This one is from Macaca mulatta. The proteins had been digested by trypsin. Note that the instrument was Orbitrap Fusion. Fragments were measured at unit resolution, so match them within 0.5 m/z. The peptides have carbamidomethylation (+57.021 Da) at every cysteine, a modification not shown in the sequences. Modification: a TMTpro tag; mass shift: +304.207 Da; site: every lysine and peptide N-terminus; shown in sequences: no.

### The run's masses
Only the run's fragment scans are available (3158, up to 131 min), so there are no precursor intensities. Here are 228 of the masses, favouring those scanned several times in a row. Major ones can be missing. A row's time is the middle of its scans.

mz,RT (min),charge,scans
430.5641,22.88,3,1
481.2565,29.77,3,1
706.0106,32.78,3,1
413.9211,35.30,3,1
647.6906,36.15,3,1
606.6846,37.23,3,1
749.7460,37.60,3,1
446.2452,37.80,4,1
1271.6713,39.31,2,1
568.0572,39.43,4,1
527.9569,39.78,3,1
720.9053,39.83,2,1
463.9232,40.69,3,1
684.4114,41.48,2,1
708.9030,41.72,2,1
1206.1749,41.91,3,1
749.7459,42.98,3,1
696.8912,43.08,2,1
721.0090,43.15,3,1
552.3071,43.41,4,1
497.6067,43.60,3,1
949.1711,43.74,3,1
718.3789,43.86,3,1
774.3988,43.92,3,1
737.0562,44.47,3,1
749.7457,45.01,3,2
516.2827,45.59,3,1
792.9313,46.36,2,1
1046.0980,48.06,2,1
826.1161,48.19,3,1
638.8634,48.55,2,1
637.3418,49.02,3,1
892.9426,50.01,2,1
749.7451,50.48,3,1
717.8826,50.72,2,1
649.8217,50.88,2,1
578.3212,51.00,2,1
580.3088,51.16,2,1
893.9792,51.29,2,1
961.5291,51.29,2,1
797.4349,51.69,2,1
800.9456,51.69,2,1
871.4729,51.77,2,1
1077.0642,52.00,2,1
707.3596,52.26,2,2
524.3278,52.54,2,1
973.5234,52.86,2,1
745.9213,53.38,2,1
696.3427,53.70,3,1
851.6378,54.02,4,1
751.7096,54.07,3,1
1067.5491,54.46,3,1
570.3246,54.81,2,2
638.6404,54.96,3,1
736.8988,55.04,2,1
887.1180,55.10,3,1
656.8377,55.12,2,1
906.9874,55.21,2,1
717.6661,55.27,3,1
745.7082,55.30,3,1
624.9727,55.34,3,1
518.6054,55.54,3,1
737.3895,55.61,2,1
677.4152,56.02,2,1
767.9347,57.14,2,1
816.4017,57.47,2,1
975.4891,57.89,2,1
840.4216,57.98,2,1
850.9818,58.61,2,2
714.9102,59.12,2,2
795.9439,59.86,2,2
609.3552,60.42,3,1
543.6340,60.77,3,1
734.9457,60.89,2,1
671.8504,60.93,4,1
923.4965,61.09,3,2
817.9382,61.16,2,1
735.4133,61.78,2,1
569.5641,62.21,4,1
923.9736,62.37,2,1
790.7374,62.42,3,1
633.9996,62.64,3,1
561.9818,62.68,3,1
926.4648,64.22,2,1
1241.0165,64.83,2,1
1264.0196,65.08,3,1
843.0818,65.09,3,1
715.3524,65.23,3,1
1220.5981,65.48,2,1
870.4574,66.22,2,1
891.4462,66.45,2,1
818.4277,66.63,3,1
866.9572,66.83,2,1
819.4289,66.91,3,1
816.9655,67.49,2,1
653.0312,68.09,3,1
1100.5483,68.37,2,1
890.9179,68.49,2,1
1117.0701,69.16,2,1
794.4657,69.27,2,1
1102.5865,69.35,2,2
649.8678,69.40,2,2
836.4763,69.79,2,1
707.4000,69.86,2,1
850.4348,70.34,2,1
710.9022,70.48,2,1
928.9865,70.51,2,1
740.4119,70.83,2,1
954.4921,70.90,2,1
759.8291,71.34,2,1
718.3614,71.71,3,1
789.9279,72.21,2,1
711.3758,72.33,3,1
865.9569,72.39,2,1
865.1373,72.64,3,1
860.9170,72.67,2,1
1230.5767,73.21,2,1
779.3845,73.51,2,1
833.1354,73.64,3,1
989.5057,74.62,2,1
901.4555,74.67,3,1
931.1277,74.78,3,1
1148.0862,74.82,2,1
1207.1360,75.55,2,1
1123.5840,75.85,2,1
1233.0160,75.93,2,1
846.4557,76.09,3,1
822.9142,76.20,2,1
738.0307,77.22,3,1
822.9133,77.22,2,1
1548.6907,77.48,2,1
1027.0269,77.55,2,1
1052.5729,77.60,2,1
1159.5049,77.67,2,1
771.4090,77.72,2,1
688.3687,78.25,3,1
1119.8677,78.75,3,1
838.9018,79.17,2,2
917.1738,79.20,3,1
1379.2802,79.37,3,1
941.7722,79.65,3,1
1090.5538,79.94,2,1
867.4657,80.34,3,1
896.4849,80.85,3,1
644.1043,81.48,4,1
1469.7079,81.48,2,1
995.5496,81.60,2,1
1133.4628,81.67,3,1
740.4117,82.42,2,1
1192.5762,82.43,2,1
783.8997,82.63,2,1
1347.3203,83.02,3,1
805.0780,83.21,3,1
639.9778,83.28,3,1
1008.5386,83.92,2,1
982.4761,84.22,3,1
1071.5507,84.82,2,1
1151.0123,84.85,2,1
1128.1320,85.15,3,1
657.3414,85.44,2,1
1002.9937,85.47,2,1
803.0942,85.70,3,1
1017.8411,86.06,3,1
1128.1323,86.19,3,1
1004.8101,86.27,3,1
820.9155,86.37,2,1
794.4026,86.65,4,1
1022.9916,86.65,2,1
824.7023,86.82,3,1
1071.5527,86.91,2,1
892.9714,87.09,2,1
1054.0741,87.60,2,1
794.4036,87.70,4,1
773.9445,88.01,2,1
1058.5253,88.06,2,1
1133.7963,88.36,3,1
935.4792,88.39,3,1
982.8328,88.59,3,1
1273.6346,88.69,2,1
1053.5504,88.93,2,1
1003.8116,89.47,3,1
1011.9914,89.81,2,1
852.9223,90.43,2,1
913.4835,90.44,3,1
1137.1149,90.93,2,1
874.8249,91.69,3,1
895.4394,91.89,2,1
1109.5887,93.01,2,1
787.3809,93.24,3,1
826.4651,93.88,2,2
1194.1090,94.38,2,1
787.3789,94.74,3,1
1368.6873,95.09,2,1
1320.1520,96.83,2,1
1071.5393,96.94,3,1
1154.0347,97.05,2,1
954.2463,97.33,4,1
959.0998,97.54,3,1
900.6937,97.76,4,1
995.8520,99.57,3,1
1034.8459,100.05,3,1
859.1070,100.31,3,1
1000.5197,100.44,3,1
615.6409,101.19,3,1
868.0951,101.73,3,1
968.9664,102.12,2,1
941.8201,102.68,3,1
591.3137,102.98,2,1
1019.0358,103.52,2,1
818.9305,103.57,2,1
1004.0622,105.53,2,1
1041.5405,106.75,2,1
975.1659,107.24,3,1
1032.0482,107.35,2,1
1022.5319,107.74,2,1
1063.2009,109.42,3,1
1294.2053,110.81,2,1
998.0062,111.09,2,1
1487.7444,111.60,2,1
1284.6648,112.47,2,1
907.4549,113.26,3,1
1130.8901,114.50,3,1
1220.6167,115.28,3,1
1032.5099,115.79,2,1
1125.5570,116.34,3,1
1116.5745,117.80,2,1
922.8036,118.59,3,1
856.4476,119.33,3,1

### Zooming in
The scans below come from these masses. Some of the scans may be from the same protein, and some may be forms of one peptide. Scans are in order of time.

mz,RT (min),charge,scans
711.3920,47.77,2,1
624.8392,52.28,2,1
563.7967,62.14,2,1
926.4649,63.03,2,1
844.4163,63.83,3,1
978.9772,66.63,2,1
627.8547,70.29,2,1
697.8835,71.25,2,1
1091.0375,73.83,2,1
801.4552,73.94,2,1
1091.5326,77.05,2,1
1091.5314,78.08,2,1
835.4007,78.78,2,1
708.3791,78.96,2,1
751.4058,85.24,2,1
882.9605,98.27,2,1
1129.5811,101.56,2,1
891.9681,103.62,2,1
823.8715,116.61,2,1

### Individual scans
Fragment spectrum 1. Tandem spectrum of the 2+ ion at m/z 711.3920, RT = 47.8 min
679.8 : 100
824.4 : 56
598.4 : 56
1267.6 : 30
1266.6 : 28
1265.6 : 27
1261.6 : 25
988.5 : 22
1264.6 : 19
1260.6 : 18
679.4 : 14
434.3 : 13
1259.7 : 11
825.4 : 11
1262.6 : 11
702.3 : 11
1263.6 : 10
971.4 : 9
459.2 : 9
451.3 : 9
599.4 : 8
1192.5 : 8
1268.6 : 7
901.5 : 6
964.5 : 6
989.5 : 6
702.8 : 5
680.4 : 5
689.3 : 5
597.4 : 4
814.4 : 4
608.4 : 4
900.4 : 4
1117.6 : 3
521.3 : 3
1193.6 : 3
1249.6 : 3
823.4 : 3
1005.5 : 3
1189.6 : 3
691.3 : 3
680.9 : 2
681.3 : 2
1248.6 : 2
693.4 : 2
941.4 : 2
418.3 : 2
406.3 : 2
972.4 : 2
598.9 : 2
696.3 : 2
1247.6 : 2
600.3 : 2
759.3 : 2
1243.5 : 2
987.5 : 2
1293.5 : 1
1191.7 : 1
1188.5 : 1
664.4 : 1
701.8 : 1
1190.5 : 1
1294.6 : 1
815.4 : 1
Annotated peaks:
mz,ion
434.3,b1
451.3,y1 or y5 2+
521.3,b2
598.4,y2
608.4,b3
691.3,b4-H2O
702.3,precursor-H2O 2+
814.4,y4
815.4,y4 isotope
824.4,b5
825.4,b5 isotope
901.5,y5
971.4,b6
972.4,b6 isotope
988.5,y6
989.5,y6 isotope
Best hit: ESSTDFK
How sure: fairly confident
Source protein: Sulfate transporter (SLC26A2, A0A5F7ZUI7)

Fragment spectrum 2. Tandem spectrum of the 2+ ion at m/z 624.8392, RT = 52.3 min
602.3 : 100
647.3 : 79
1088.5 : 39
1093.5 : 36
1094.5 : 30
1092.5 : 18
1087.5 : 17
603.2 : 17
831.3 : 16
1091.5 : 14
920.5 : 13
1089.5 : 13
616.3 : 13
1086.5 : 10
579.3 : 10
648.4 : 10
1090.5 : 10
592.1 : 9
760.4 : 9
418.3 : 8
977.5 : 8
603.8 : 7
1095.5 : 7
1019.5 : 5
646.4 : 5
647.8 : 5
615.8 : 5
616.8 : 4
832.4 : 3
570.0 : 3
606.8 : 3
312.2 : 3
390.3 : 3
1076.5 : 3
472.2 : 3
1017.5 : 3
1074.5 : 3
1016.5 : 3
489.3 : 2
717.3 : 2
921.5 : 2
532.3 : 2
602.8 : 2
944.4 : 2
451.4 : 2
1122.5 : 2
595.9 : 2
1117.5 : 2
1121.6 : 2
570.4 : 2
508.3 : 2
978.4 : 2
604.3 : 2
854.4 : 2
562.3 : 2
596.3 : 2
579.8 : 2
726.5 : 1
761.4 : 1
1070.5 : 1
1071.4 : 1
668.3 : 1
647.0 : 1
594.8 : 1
Annotated peaks: nothing assigned
Best hit: no reliable match

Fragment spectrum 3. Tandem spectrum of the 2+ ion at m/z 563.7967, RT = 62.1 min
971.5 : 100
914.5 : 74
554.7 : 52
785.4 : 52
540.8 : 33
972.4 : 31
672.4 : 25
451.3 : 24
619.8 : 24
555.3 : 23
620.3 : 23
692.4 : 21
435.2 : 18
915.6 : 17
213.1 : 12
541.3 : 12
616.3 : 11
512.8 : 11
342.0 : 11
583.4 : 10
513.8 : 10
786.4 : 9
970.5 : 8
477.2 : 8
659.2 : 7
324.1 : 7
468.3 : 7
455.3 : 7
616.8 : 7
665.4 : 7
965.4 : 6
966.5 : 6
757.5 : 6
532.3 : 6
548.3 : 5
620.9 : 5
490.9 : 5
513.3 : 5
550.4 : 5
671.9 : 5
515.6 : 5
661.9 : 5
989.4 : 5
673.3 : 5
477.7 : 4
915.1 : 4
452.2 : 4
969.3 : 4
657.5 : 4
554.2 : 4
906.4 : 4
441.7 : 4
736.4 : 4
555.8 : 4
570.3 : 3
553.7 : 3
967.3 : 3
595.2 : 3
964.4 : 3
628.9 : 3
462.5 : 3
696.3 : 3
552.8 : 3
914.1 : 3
Annotated peaks:
mz,ion
213.1,y2
324.1,y3-H2O
342.0,y3
455.3,y4
468.3,b1
554.7,precursor-H2O 2+
659.2,y6
672.4,b3
673.3,b3 isotope
785.4,b4
786.4,b4 isotope
914.5,b5
971.5,b6
972.4,b6 isotope
Best hit: YGFIEGH
How sure: fairly confident
Source protein: CD44 antigen (CD44, F6ZDZ8)

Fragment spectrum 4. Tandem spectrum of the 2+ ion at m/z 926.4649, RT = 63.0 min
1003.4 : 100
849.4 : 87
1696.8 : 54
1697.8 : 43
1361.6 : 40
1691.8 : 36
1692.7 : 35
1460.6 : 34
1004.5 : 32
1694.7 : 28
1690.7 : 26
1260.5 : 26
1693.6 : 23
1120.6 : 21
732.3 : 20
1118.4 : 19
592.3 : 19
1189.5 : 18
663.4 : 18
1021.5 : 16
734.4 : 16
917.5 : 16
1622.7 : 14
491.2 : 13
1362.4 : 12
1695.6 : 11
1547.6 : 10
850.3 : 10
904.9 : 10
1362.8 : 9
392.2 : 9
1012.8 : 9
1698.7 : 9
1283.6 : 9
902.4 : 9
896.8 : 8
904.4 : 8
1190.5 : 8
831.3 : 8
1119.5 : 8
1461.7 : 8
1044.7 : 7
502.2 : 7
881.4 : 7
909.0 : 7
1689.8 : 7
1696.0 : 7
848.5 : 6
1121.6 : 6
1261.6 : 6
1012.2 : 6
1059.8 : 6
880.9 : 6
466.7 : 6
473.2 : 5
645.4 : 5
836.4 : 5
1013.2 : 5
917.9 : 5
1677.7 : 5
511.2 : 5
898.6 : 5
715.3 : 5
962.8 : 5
Annotated peaks:
mz,ion
392.2,b1
473.2,b2-H2O
491.2,b2
502.2,y8 2+
592.3,b3
645.4,b4-H2O
663.4,b4
715.3,y5-NH3
732.3,y5
734.4,b5
831.3,y6 or b6-H2O
849.4,b6
850.3,b6 isotope
902.4,y7
917.5,precursor-H2O 2+
1003.4,y8
1004.5,y8 isotope
1021.5,b8
1118.4,y9
1119.5,y9 isotope
1120.6,b9
1121.6,b9 isotope
1189.5,y10
1190.5,y10 isotope
1260.5,y11
1261.6,y11 isotope
1283.6,b10
1361.6,y12
1362.4,y12 isotope
1460.6,y13
1461.7,y13 isotope
1677.7,b13
Best hit: SVTAADTAVYYCAR
How sure: confident
Source protein: Ig-like domain-containing protein (LOC106999628, A0A5F7ZS87)

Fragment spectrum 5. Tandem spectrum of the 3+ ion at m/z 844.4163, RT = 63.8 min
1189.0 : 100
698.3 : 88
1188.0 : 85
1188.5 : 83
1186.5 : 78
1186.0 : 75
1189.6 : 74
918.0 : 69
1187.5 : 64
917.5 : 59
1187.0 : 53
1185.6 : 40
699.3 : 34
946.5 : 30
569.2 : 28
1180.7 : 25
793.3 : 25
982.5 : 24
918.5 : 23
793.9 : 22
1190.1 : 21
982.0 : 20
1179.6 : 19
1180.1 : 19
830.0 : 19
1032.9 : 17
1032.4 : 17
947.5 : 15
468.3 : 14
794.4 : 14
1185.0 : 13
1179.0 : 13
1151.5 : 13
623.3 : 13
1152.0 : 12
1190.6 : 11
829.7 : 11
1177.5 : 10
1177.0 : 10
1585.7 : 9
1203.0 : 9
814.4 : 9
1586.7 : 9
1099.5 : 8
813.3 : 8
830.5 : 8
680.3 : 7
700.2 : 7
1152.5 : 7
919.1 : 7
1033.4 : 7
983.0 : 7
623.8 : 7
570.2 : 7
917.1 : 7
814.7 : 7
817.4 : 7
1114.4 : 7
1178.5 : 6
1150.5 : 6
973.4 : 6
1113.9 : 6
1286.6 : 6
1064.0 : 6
Annotated peaks:
mz,ion
468.3,b1
569.2,y4
623.3,y7 2+
698.3,y5 or b3
793.3,y10 2+
813.3,y6
817.4,a4
917.5,y12 2+ or b10 2+
946.5,b5
947.5,b5 isotope
982.0,y13 2+ or b11 2+
1032.9,y14 2+
1064.0,b12 2+
1099.5,b13 2+
1179.6,b14 2+
1286.6,b8
1585.7,y10
1586.7,y10 isotope
Best hit: YTEFTPNEKDEYACR
How sure: confident
Source protein: Beta-2-microglobulin (B2M, Q6V7J5)

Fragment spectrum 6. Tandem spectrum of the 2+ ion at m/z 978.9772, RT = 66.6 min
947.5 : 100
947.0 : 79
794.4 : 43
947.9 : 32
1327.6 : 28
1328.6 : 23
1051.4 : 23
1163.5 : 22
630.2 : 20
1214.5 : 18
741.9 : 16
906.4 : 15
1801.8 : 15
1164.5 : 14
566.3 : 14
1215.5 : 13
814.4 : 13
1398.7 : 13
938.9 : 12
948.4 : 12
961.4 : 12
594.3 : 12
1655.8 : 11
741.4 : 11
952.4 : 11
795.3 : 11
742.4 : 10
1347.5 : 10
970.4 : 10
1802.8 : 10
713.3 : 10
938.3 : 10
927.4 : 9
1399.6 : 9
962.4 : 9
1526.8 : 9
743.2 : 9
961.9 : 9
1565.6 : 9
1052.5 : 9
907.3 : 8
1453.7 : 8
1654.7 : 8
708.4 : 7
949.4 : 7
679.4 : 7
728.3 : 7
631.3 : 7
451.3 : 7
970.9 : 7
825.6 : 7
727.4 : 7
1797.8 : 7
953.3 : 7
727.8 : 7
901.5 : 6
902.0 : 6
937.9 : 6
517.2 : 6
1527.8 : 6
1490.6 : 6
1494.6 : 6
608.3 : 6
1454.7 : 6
Annotated peaks: nothing assigned
Best hit: unassigned

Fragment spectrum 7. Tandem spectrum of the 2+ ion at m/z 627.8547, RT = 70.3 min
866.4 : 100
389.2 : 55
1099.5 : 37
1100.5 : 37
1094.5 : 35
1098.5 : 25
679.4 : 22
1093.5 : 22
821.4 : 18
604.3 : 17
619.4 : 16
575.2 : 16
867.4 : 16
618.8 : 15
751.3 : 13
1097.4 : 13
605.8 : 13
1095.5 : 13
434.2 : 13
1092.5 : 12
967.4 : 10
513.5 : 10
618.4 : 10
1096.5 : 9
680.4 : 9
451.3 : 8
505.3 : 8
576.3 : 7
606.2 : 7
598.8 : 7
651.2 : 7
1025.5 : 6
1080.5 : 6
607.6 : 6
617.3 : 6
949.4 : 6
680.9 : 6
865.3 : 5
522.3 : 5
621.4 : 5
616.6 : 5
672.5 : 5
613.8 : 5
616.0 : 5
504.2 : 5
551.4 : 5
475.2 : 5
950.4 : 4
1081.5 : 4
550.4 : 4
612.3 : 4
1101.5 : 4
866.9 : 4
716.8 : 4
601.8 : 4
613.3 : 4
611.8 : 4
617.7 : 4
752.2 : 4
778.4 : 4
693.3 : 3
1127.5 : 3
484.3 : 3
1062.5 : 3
Annotated peaks:
mz,ion
389.2,y3
434.2,b1
504.2,y4
505.3,b2
604.3,b3
618.8,precursor-H2O 2+
651.2,y5
751.3,b4
752.2,b4 isotope
821.4,y7
866.4,b5
949.4,b6-H2O
950.4,b6-H2O isotope
967.4,b6
1062.5,b7-H2O
1080.5,b7
1081.5,b7 isotope
Best hit: EAVFDTLR
How sure: confident
Source protein: Mucin 20, cell surface associated (MUC20, A0A5F7ZP48)

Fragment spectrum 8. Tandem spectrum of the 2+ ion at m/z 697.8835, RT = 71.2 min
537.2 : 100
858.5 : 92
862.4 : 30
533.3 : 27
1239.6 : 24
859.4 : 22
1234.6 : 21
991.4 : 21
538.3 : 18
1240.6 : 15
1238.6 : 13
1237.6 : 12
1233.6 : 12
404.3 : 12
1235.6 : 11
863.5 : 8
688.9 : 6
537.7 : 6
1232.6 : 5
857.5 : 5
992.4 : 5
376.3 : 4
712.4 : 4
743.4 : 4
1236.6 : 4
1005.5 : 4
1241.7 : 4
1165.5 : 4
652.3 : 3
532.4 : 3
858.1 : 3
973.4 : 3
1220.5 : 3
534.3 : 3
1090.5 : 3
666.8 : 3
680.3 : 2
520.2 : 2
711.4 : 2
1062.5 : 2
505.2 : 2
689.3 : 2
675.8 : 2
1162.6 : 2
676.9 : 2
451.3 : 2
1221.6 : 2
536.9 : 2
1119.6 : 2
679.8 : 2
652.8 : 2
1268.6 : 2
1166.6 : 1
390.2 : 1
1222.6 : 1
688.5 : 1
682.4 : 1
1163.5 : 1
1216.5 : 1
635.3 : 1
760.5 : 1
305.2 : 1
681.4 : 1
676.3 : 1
Annotated peaks:
mz,ion
376.3,a1
390.2,y4
404.3,b1
505.2,a2
520.2,y5-NH3
533.3,b2
534.3,b2 isotope
537.2,y5
652.3,y6
688.9,precursor-H2O 2+
743.4,b4
858.5,b5
859.4,b5 isotope
862.4,y8
863.5,y8 isotope
973.4,y9-H2O
991.4,y9
992.4,y9 isotope
1005.5,b6
1062.5,b7
1119.6,b8
1220.5,b9
1221.6,b9 isotope
Best hit: VEPLDFGGTR
How sure: confident
Source protein: Beta-hexosaminidase (HEXB, A0A5F7ZGX4)

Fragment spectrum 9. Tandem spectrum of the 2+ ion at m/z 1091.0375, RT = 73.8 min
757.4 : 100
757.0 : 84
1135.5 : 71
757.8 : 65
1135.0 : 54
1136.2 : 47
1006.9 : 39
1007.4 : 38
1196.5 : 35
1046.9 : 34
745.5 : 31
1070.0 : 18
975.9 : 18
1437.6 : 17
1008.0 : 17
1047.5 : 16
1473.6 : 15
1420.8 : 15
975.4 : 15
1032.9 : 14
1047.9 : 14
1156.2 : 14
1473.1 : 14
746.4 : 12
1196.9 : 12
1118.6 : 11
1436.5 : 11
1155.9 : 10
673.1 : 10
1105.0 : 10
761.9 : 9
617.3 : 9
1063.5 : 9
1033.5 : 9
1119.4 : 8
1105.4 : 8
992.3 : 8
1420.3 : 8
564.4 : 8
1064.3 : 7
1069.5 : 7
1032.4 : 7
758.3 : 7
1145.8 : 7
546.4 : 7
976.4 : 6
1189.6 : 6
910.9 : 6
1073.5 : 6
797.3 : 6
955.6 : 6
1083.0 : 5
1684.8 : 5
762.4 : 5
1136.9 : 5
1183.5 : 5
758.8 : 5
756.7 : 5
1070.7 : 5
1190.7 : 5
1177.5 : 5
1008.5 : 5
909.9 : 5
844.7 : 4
Annotated peaks:
mz,ion
546.4,b3
617.3,b4
745.5,b5
746.4,b5 isotope
955.6,b7
975.4,y8-NH3 or b15 2+
992.3,y8
1063.5,y9
1064.3,y9 isotope
1118.6,b8
1119.4,b8 isotope
1189.6,b9
1190.7,b9 isotope
1436.5,y12
Best hit: GIAAQPLYAGYCNHENV
How sure: fairly confident
Source protein: Beta-hexosaminidase (HEXB, A0A5F7ZGX4)

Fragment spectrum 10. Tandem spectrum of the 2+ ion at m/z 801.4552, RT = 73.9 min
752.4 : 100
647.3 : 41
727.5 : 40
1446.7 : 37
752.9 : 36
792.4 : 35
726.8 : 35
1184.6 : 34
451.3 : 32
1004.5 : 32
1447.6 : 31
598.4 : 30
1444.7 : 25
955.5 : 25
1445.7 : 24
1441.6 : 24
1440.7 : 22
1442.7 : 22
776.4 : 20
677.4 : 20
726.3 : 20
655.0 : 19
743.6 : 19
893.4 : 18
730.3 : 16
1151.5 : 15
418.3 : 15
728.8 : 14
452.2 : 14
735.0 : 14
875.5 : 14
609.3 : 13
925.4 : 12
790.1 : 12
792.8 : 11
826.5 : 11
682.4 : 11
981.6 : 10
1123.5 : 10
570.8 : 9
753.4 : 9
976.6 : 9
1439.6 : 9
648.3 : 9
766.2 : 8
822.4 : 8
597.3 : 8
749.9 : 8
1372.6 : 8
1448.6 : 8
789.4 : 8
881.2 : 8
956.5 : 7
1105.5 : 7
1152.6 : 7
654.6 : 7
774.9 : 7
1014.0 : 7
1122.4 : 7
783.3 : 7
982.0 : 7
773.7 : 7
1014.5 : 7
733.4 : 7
Annotated peaks:
mz,ion
418.3,b1
451.3,y1
598.4,y2
647.3,b4
648.3,b4 isotope
727.5,y3
776.4,b5
792.4,precursor-H2O 2+
826.5,y4
875.5,b6
955.5,y5
956.5,y5 isotope
1004.5,b7
1123.5,a8
1151.5,b8
1152.6,b8 isotope
1184.6,y8
Best hit: LGGDEVEFK
How sure: confident
Source protein: Beta-hexosaminidase (HEXB, A0A5F7ZGX4)

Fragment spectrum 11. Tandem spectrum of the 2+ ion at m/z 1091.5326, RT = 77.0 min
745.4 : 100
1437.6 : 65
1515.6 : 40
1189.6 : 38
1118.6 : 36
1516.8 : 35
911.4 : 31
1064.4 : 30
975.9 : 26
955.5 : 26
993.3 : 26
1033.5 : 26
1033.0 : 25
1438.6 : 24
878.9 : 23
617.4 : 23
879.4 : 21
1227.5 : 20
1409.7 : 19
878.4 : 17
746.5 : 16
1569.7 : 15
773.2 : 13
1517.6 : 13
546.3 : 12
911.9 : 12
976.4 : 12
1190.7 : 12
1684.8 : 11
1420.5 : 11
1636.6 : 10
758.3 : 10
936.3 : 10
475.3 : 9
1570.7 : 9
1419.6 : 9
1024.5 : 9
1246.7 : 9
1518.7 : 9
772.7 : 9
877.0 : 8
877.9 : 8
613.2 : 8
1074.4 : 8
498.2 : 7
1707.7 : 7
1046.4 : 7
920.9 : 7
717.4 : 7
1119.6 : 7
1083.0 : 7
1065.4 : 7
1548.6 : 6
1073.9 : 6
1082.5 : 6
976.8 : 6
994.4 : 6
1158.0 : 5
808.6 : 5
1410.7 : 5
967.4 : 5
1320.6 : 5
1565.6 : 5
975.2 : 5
Against scan 9, this peptide measures about 0.99 Da heavier. Shared peaks include scan 9's b3, b4, b5, b7, b8 and b9.
Annotated peaks:
mz,ion
475.3,b2
498.2,y4
546.3,b3
613.2,y5
617.4,b4
717.4,a5
745.4,b5
746.5,b5 isotope
773.2,y6
911.4,b14 2+ or y16 2+
936.3,y7
955.5,b7
975.2,y8-H2O
975.9,b15 2+
993.3,y8
994.4,y8 isotope
1033.0,b16 2+
1046.4,y9-H2O
1064.4,y9
1065.4,y9 isotope
1082.5,precursor-H2O 2+
1118.6,b8
1119.6,b8 isotope
1189.6,b9
1190.7,b9 isotope
1227.5,y10
1246.7,b10
1409.7,b11
1410.7,b11 isotope
1419.6,y12-H2O
1420.5,y12-NH3
1437.6,y12
1438.6,y12 isotope
1548.6,y13-NH3
1565.6,y13
1569.7,b12
1570.7,b12 isotope
1636.6,y14
1684.8,b13
1707.7,y15
Best hit: GIAAQPLYAGYCN(deam)HENV
How sure: confident
Source protein: Beta-hexosaminidase (HEXB, A0A5F7ZGX4)

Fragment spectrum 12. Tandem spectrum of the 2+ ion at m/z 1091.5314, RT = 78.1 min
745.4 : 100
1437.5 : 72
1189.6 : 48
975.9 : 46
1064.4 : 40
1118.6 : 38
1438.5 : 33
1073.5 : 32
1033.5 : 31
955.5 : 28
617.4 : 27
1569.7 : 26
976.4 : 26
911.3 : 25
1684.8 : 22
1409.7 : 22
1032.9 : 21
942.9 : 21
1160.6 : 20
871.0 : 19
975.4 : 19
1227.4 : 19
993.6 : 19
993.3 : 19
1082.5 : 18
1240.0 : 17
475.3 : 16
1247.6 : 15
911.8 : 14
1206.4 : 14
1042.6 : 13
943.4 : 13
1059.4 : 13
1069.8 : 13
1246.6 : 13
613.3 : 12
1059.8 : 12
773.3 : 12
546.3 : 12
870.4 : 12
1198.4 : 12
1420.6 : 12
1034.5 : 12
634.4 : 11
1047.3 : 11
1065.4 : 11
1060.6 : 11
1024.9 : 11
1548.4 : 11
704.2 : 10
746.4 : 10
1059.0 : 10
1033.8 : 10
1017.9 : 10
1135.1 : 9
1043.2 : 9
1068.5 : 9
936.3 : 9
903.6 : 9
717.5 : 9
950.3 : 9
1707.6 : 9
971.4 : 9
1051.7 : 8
Same precursor as scan 11. Shared peaks include scan 11's y5, y6, y7, y8, y9, y10, y12 and y15.
Annotated peaks:
mz,ion
475.3,b2
546.3,b3
613.3,y5
617.4,b4
717.5,a5
745.4,b5
746.4,b5 isotope
773.3,y6
936.3,y7
955.5,b7
975.9,b15 2+
993.3,y8
1033.5,b16 2+
1064.4,y9
1065.4,y9 isotope
1082.5,precursor-H2O 2+
1118.6,b8
1189.6,b9
1227.4,y10
1246.6,b10
1409.7,b11
1420.6,y12-NH3
1437.5,y12
1438.5,y12 isotope
1569.7,b12
1684.8,b13
1707.6,y15
Best hit: GIAAQPLYAGYCN(deam)HENV
How sure: fairly confident
Source protein: Beta-hexosaminidase (HEXB, A0A5F7ZGX4)

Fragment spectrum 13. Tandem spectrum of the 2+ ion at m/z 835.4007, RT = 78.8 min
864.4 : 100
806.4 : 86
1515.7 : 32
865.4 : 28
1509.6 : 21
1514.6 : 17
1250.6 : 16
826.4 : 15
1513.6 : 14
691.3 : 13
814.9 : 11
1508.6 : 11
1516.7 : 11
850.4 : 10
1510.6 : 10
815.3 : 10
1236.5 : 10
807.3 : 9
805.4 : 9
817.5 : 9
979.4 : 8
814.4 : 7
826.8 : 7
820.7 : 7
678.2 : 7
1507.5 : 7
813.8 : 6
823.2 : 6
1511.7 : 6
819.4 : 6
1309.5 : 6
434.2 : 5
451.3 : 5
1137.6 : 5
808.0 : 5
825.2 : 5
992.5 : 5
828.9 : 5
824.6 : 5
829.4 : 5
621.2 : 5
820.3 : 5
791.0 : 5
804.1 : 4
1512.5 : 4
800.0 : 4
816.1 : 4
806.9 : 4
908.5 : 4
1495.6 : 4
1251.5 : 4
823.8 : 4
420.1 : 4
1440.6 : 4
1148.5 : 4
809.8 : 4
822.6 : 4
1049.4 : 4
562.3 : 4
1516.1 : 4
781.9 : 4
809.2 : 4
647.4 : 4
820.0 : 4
Annotated peaks:
mz,ion
434.2,b1
562.3,b2
621.2,y4
678.2,y5
691.3,b3
806.4,b4
826.4,precursor-H2O 2+
864.4,y6
865.4,y6 isotope
979.4,y7
992.5,b5
1049.4,b6
1236.5,y9
1309.5,b8
1495.6,b9
Best hit: EQEDWGPYWR
How sure: confident
Source protein: Spermatogenesis associated 33 (SPATA33, F6TVY5)

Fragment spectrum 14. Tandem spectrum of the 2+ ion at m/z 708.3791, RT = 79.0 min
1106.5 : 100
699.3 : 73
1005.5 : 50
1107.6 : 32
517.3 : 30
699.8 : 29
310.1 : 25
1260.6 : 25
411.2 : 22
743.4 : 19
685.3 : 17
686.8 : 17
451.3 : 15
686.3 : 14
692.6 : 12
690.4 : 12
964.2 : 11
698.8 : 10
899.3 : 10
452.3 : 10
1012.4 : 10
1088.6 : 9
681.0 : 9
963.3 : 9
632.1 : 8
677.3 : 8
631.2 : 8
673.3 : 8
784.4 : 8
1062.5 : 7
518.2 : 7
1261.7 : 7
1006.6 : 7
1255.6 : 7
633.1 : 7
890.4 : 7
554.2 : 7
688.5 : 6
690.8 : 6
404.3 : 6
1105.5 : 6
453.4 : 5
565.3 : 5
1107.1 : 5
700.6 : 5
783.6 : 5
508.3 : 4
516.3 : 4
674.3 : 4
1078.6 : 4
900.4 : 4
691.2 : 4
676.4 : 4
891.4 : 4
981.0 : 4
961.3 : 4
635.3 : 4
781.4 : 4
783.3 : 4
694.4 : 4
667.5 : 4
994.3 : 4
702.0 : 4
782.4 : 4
Annotated peaks:
mz,ion
310.1,y3
404.3,b1
411.2,y4
517.3,b2
518.2,b2 isotope
673.3,y6
674.3,y6 isotope
699.3,precursor-H2O 2+
743.4,b4
890.4,b5
891.4,b5 isotope
899.3,y8
900.4,y8 isotope
994.3,y9-H2O
1005.5,b6
1006.6,b6 isotope
1012.4,y9
1078.6,a7
1088.6,b7-H2O
1106.5,b7
1260.6,b9
1261.7,b9 isotope
Best hit: VLPEFDTPGH
How sure: confident
Source protein: Beta-hexosaminidase (HEXB, A0A5F7ZGX4)

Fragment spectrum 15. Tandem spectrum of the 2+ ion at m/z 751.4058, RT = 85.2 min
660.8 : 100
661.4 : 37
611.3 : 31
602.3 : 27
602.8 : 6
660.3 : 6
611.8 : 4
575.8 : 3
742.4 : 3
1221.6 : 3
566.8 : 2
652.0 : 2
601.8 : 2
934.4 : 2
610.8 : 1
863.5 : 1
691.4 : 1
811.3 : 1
Annotated peaks:
mz,ion
691.4,b4
742.4,precursor-H2O 2+
863.5,b6
934.4,b7
1221.6,b10
Best hit: LSSVTAADTAVY
How sure: fairly confident
Source protein: Ig-like domain-containing protein (LOC106999628, A0A5F7ZS87)

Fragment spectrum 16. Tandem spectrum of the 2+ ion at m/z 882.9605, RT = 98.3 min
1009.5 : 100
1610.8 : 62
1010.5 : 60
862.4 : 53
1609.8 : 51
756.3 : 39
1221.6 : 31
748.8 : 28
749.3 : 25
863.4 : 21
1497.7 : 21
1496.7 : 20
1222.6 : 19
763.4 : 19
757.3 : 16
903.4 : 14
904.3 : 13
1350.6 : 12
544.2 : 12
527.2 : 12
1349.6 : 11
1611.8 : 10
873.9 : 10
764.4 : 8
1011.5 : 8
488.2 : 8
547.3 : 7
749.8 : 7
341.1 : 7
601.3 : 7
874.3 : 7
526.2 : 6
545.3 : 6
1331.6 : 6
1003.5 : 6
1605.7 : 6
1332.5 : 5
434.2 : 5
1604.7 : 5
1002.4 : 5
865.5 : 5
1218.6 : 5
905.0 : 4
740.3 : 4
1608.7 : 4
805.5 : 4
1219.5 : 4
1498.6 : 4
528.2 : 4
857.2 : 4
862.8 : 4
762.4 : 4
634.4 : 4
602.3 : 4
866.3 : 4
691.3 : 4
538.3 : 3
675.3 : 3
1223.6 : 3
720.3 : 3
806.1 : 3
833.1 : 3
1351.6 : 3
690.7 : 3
Annotated peaks:
mz,ion
434.2,b1
526.2,y4-H2O
527.2,y4-NH3
528.2,y4-NH3 isotope
544.2,y4
545.3,y4 isotope
547.3,b2
634.4,b3
756.3,y6
757.3,y6 isotope
763.4,b4
764.4,b4 isotope
862.4,b5
873.9,precursor-H2O 2+
903.4,y7
1002.4,y8
1009.5,b6
1010.5,b6 isotope
1218.6,y10
1219.5,y10 isotope
1221.6,b8
1222.6,b8 isotope
1349.6,b9
1496.7,b10
1497.7,b10 isotope
1609.8,b11
1610.8,b11 isotope
Best hit: EISEVFPDQFIH
How sure: confident
Source protein: Beta-hexosaminidase (HEXB, A0A5F7ZGX4)

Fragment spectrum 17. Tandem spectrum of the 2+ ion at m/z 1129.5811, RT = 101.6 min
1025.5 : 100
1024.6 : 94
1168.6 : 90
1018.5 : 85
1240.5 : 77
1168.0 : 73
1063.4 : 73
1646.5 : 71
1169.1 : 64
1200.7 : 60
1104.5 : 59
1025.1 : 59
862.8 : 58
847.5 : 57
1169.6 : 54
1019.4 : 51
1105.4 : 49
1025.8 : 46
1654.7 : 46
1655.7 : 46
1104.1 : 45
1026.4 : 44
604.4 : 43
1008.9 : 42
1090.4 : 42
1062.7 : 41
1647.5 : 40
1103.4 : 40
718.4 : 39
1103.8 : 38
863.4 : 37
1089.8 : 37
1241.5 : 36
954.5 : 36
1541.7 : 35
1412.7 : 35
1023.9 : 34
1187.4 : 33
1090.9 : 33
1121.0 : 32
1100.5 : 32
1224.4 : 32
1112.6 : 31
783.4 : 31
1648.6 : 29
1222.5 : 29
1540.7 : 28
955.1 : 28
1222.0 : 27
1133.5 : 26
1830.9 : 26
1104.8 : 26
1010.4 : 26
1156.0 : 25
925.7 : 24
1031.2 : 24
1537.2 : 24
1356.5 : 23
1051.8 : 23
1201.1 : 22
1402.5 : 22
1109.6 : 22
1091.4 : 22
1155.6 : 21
Annotated peaks:
mz,ion
604.4,b3
718.4,y6 or b4
847.5,y7 or b5
1010.4,b6
1018.5,y9
1019.4,y9 isotope
1133.5,y10
1222.5,b8-H2O
1240.5,b8
1241.5,b8 isotope
1540.7,y13 or b11
1654.7,y14
1655.7,y14 isotope
Best hit: SLVNEYDDNGEGIILFR
How sure: leaning
Source protein: Protein disulfide-isomerase (PDIA3, F6W4X0), if the peptide is right

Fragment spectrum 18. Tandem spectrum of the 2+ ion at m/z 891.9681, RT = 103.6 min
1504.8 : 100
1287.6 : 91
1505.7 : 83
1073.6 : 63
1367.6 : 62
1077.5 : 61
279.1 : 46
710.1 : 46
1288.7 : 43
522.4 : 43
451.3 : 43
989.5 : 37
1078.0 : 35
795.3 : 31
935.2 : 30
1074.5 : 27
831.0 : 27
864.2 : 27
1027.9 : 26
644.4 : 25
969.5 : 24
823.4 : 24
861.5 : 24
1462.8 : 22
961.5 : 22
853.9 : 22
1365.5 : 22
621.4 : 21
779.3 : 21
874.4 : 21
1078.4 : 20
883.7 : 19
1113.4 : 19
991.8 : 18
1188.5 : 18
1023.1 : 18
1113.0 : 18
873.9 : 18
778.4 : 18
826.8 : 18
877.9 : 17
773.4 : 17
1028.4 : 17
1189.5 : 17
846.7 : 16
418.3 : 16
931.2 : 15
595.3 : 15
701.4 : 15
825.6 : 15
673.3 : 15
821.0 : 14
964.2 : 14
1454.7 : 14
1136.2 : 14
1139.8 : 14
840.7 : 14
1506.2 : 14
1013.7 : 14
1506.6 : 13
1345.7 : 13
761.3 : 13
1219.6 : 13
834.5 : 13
Annotated peaks:
mz,ion
279.1,y2
418.3,b1
595.3,y5
710.1,y6
823.4,y7
861.5,b5
1073.6,b7
1074.5,b7 isotope
1188.5,b8
1189.5,b8 isotope
1287.6,b9
1288.7,b9 isotope
1365.5,y12
1504.8,b11
1505.7,b11 isotope
Best hit: LSQEVVLDVGCPY
How sure: confident
Source protein: Alpha-mannosidase 2C1 (MAN2C1, I0FGW0)

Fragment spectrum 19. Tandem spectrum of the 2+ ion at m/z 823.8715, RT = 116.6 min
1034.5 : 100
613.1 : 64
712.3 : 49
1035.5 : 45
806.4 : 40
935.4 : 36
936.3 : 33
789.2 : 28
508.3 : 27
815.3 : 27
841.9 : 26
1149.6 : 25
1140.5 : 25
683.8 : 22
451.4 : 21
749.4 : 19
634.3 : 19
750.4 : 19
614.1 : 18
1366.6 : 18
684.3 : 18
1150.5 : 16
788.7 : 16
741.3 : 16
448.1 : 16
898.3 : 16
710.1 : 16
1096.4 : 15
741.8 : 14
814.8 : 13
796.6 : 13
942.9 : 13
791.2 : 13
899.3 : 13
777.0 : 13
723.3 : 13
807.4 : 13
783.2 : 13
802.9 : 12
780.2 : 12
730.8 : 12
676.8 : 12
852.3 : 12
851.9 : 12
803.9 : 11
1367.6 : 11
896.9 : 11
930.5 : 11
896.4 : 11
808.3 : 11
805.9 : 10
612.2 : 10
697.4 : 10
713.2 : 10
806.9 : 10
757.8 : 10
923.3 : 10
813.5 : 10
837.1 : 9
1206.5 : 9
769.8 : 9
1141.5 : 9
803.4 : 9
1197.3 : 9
Annotated peaks:
mz,ion
613.1,y5
614.1,y5 isotope
634.3,b3
712.3,y6
713.2,y6 isotope
749.4,b4
814.8,precursor-H2O 2+
898.3,y7
935.4,b5
1034.5,b6
1035.5,b6 isotope
1096.4,y9-H2O
1149.6,b7
1150.5,b7 isotope
1206.5,b8
1366.6,b9
1367.6,b9 isotope
Best hit: DLTDWVDGCDF
How sure: confident
Source protein: Sperm acrosome membrane-associated protein 3 (EGK_08386, G7NGU9)

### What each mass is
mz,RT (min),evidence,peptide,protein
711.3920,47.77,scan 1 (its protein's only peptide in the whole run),ESSTDFK,SLC26A2 (rests on one peptide)
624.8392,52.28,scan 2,no label,-
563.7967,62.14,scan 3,YGFIEGH,CD44
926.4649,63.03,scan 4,SVTAADTAVYYCAR,Ig-like domain-containing protein (A0A5F7ZS87)
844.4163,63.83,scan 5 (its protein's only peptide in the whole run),YTEFTPNEKDEYACR,B2M (rests on one peptide)
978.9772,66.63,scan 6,no label,-
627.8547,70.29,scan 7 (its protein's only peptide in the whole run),EAVFDTLR,MUC20 (rests on one peptide)
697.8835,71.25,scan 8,VEPLDFGGTR,HEXB
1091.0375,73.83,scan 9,GIAAQPLYAGYCNHENV,HEXB
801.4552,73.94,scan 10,LGGDEVEFK,HEXB
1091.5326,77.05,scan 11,GIAAQPLYAGYCN(deam)HENV,HEXB
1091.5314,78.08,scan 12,GIAAQPLYAGYCN(deam)HENV,HEXB
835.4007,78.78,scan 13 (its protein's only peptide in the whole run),EQEDWGPYWR,SPATA33 (rests on one peptide)
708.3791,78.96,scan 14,VLPEFDTPGH,HEXB
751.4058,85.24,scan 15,LSSVTAADTAVY,Ig-like domain-containing protein (A0A5F7ZS87)
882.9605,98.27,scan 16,EISEVFPDQFIH,HEXB
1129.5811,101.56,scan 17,SLVNEYDDNGEGIILFR (uncertain),"PDIA3, if the peptide is right"
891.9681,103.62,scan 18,LSQEVVLDVGCPY,MAN2C1
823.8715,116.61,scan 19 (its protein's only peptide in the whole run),DLTDWVDGCDF,Sperm acrosome membrane-associated protein 3 (G7NGU9) (rests on one peptide)

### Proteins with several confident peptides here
- Scans 4 and 15: 2 peptides of Ig-like domain-containing protein (LOC106999628, A0A5F7ZS87). These scans cover residues 110-125 of its 242 residues.
- Scans 8, 9, 10, 11, 12, 14 and 16: 5 peptides of Beta-hexosaminidase (HEXB, A0A5F7ZGX4). These scans cover residues 286-295, 340-360, 467-476 and 541-557 of its 557 residues.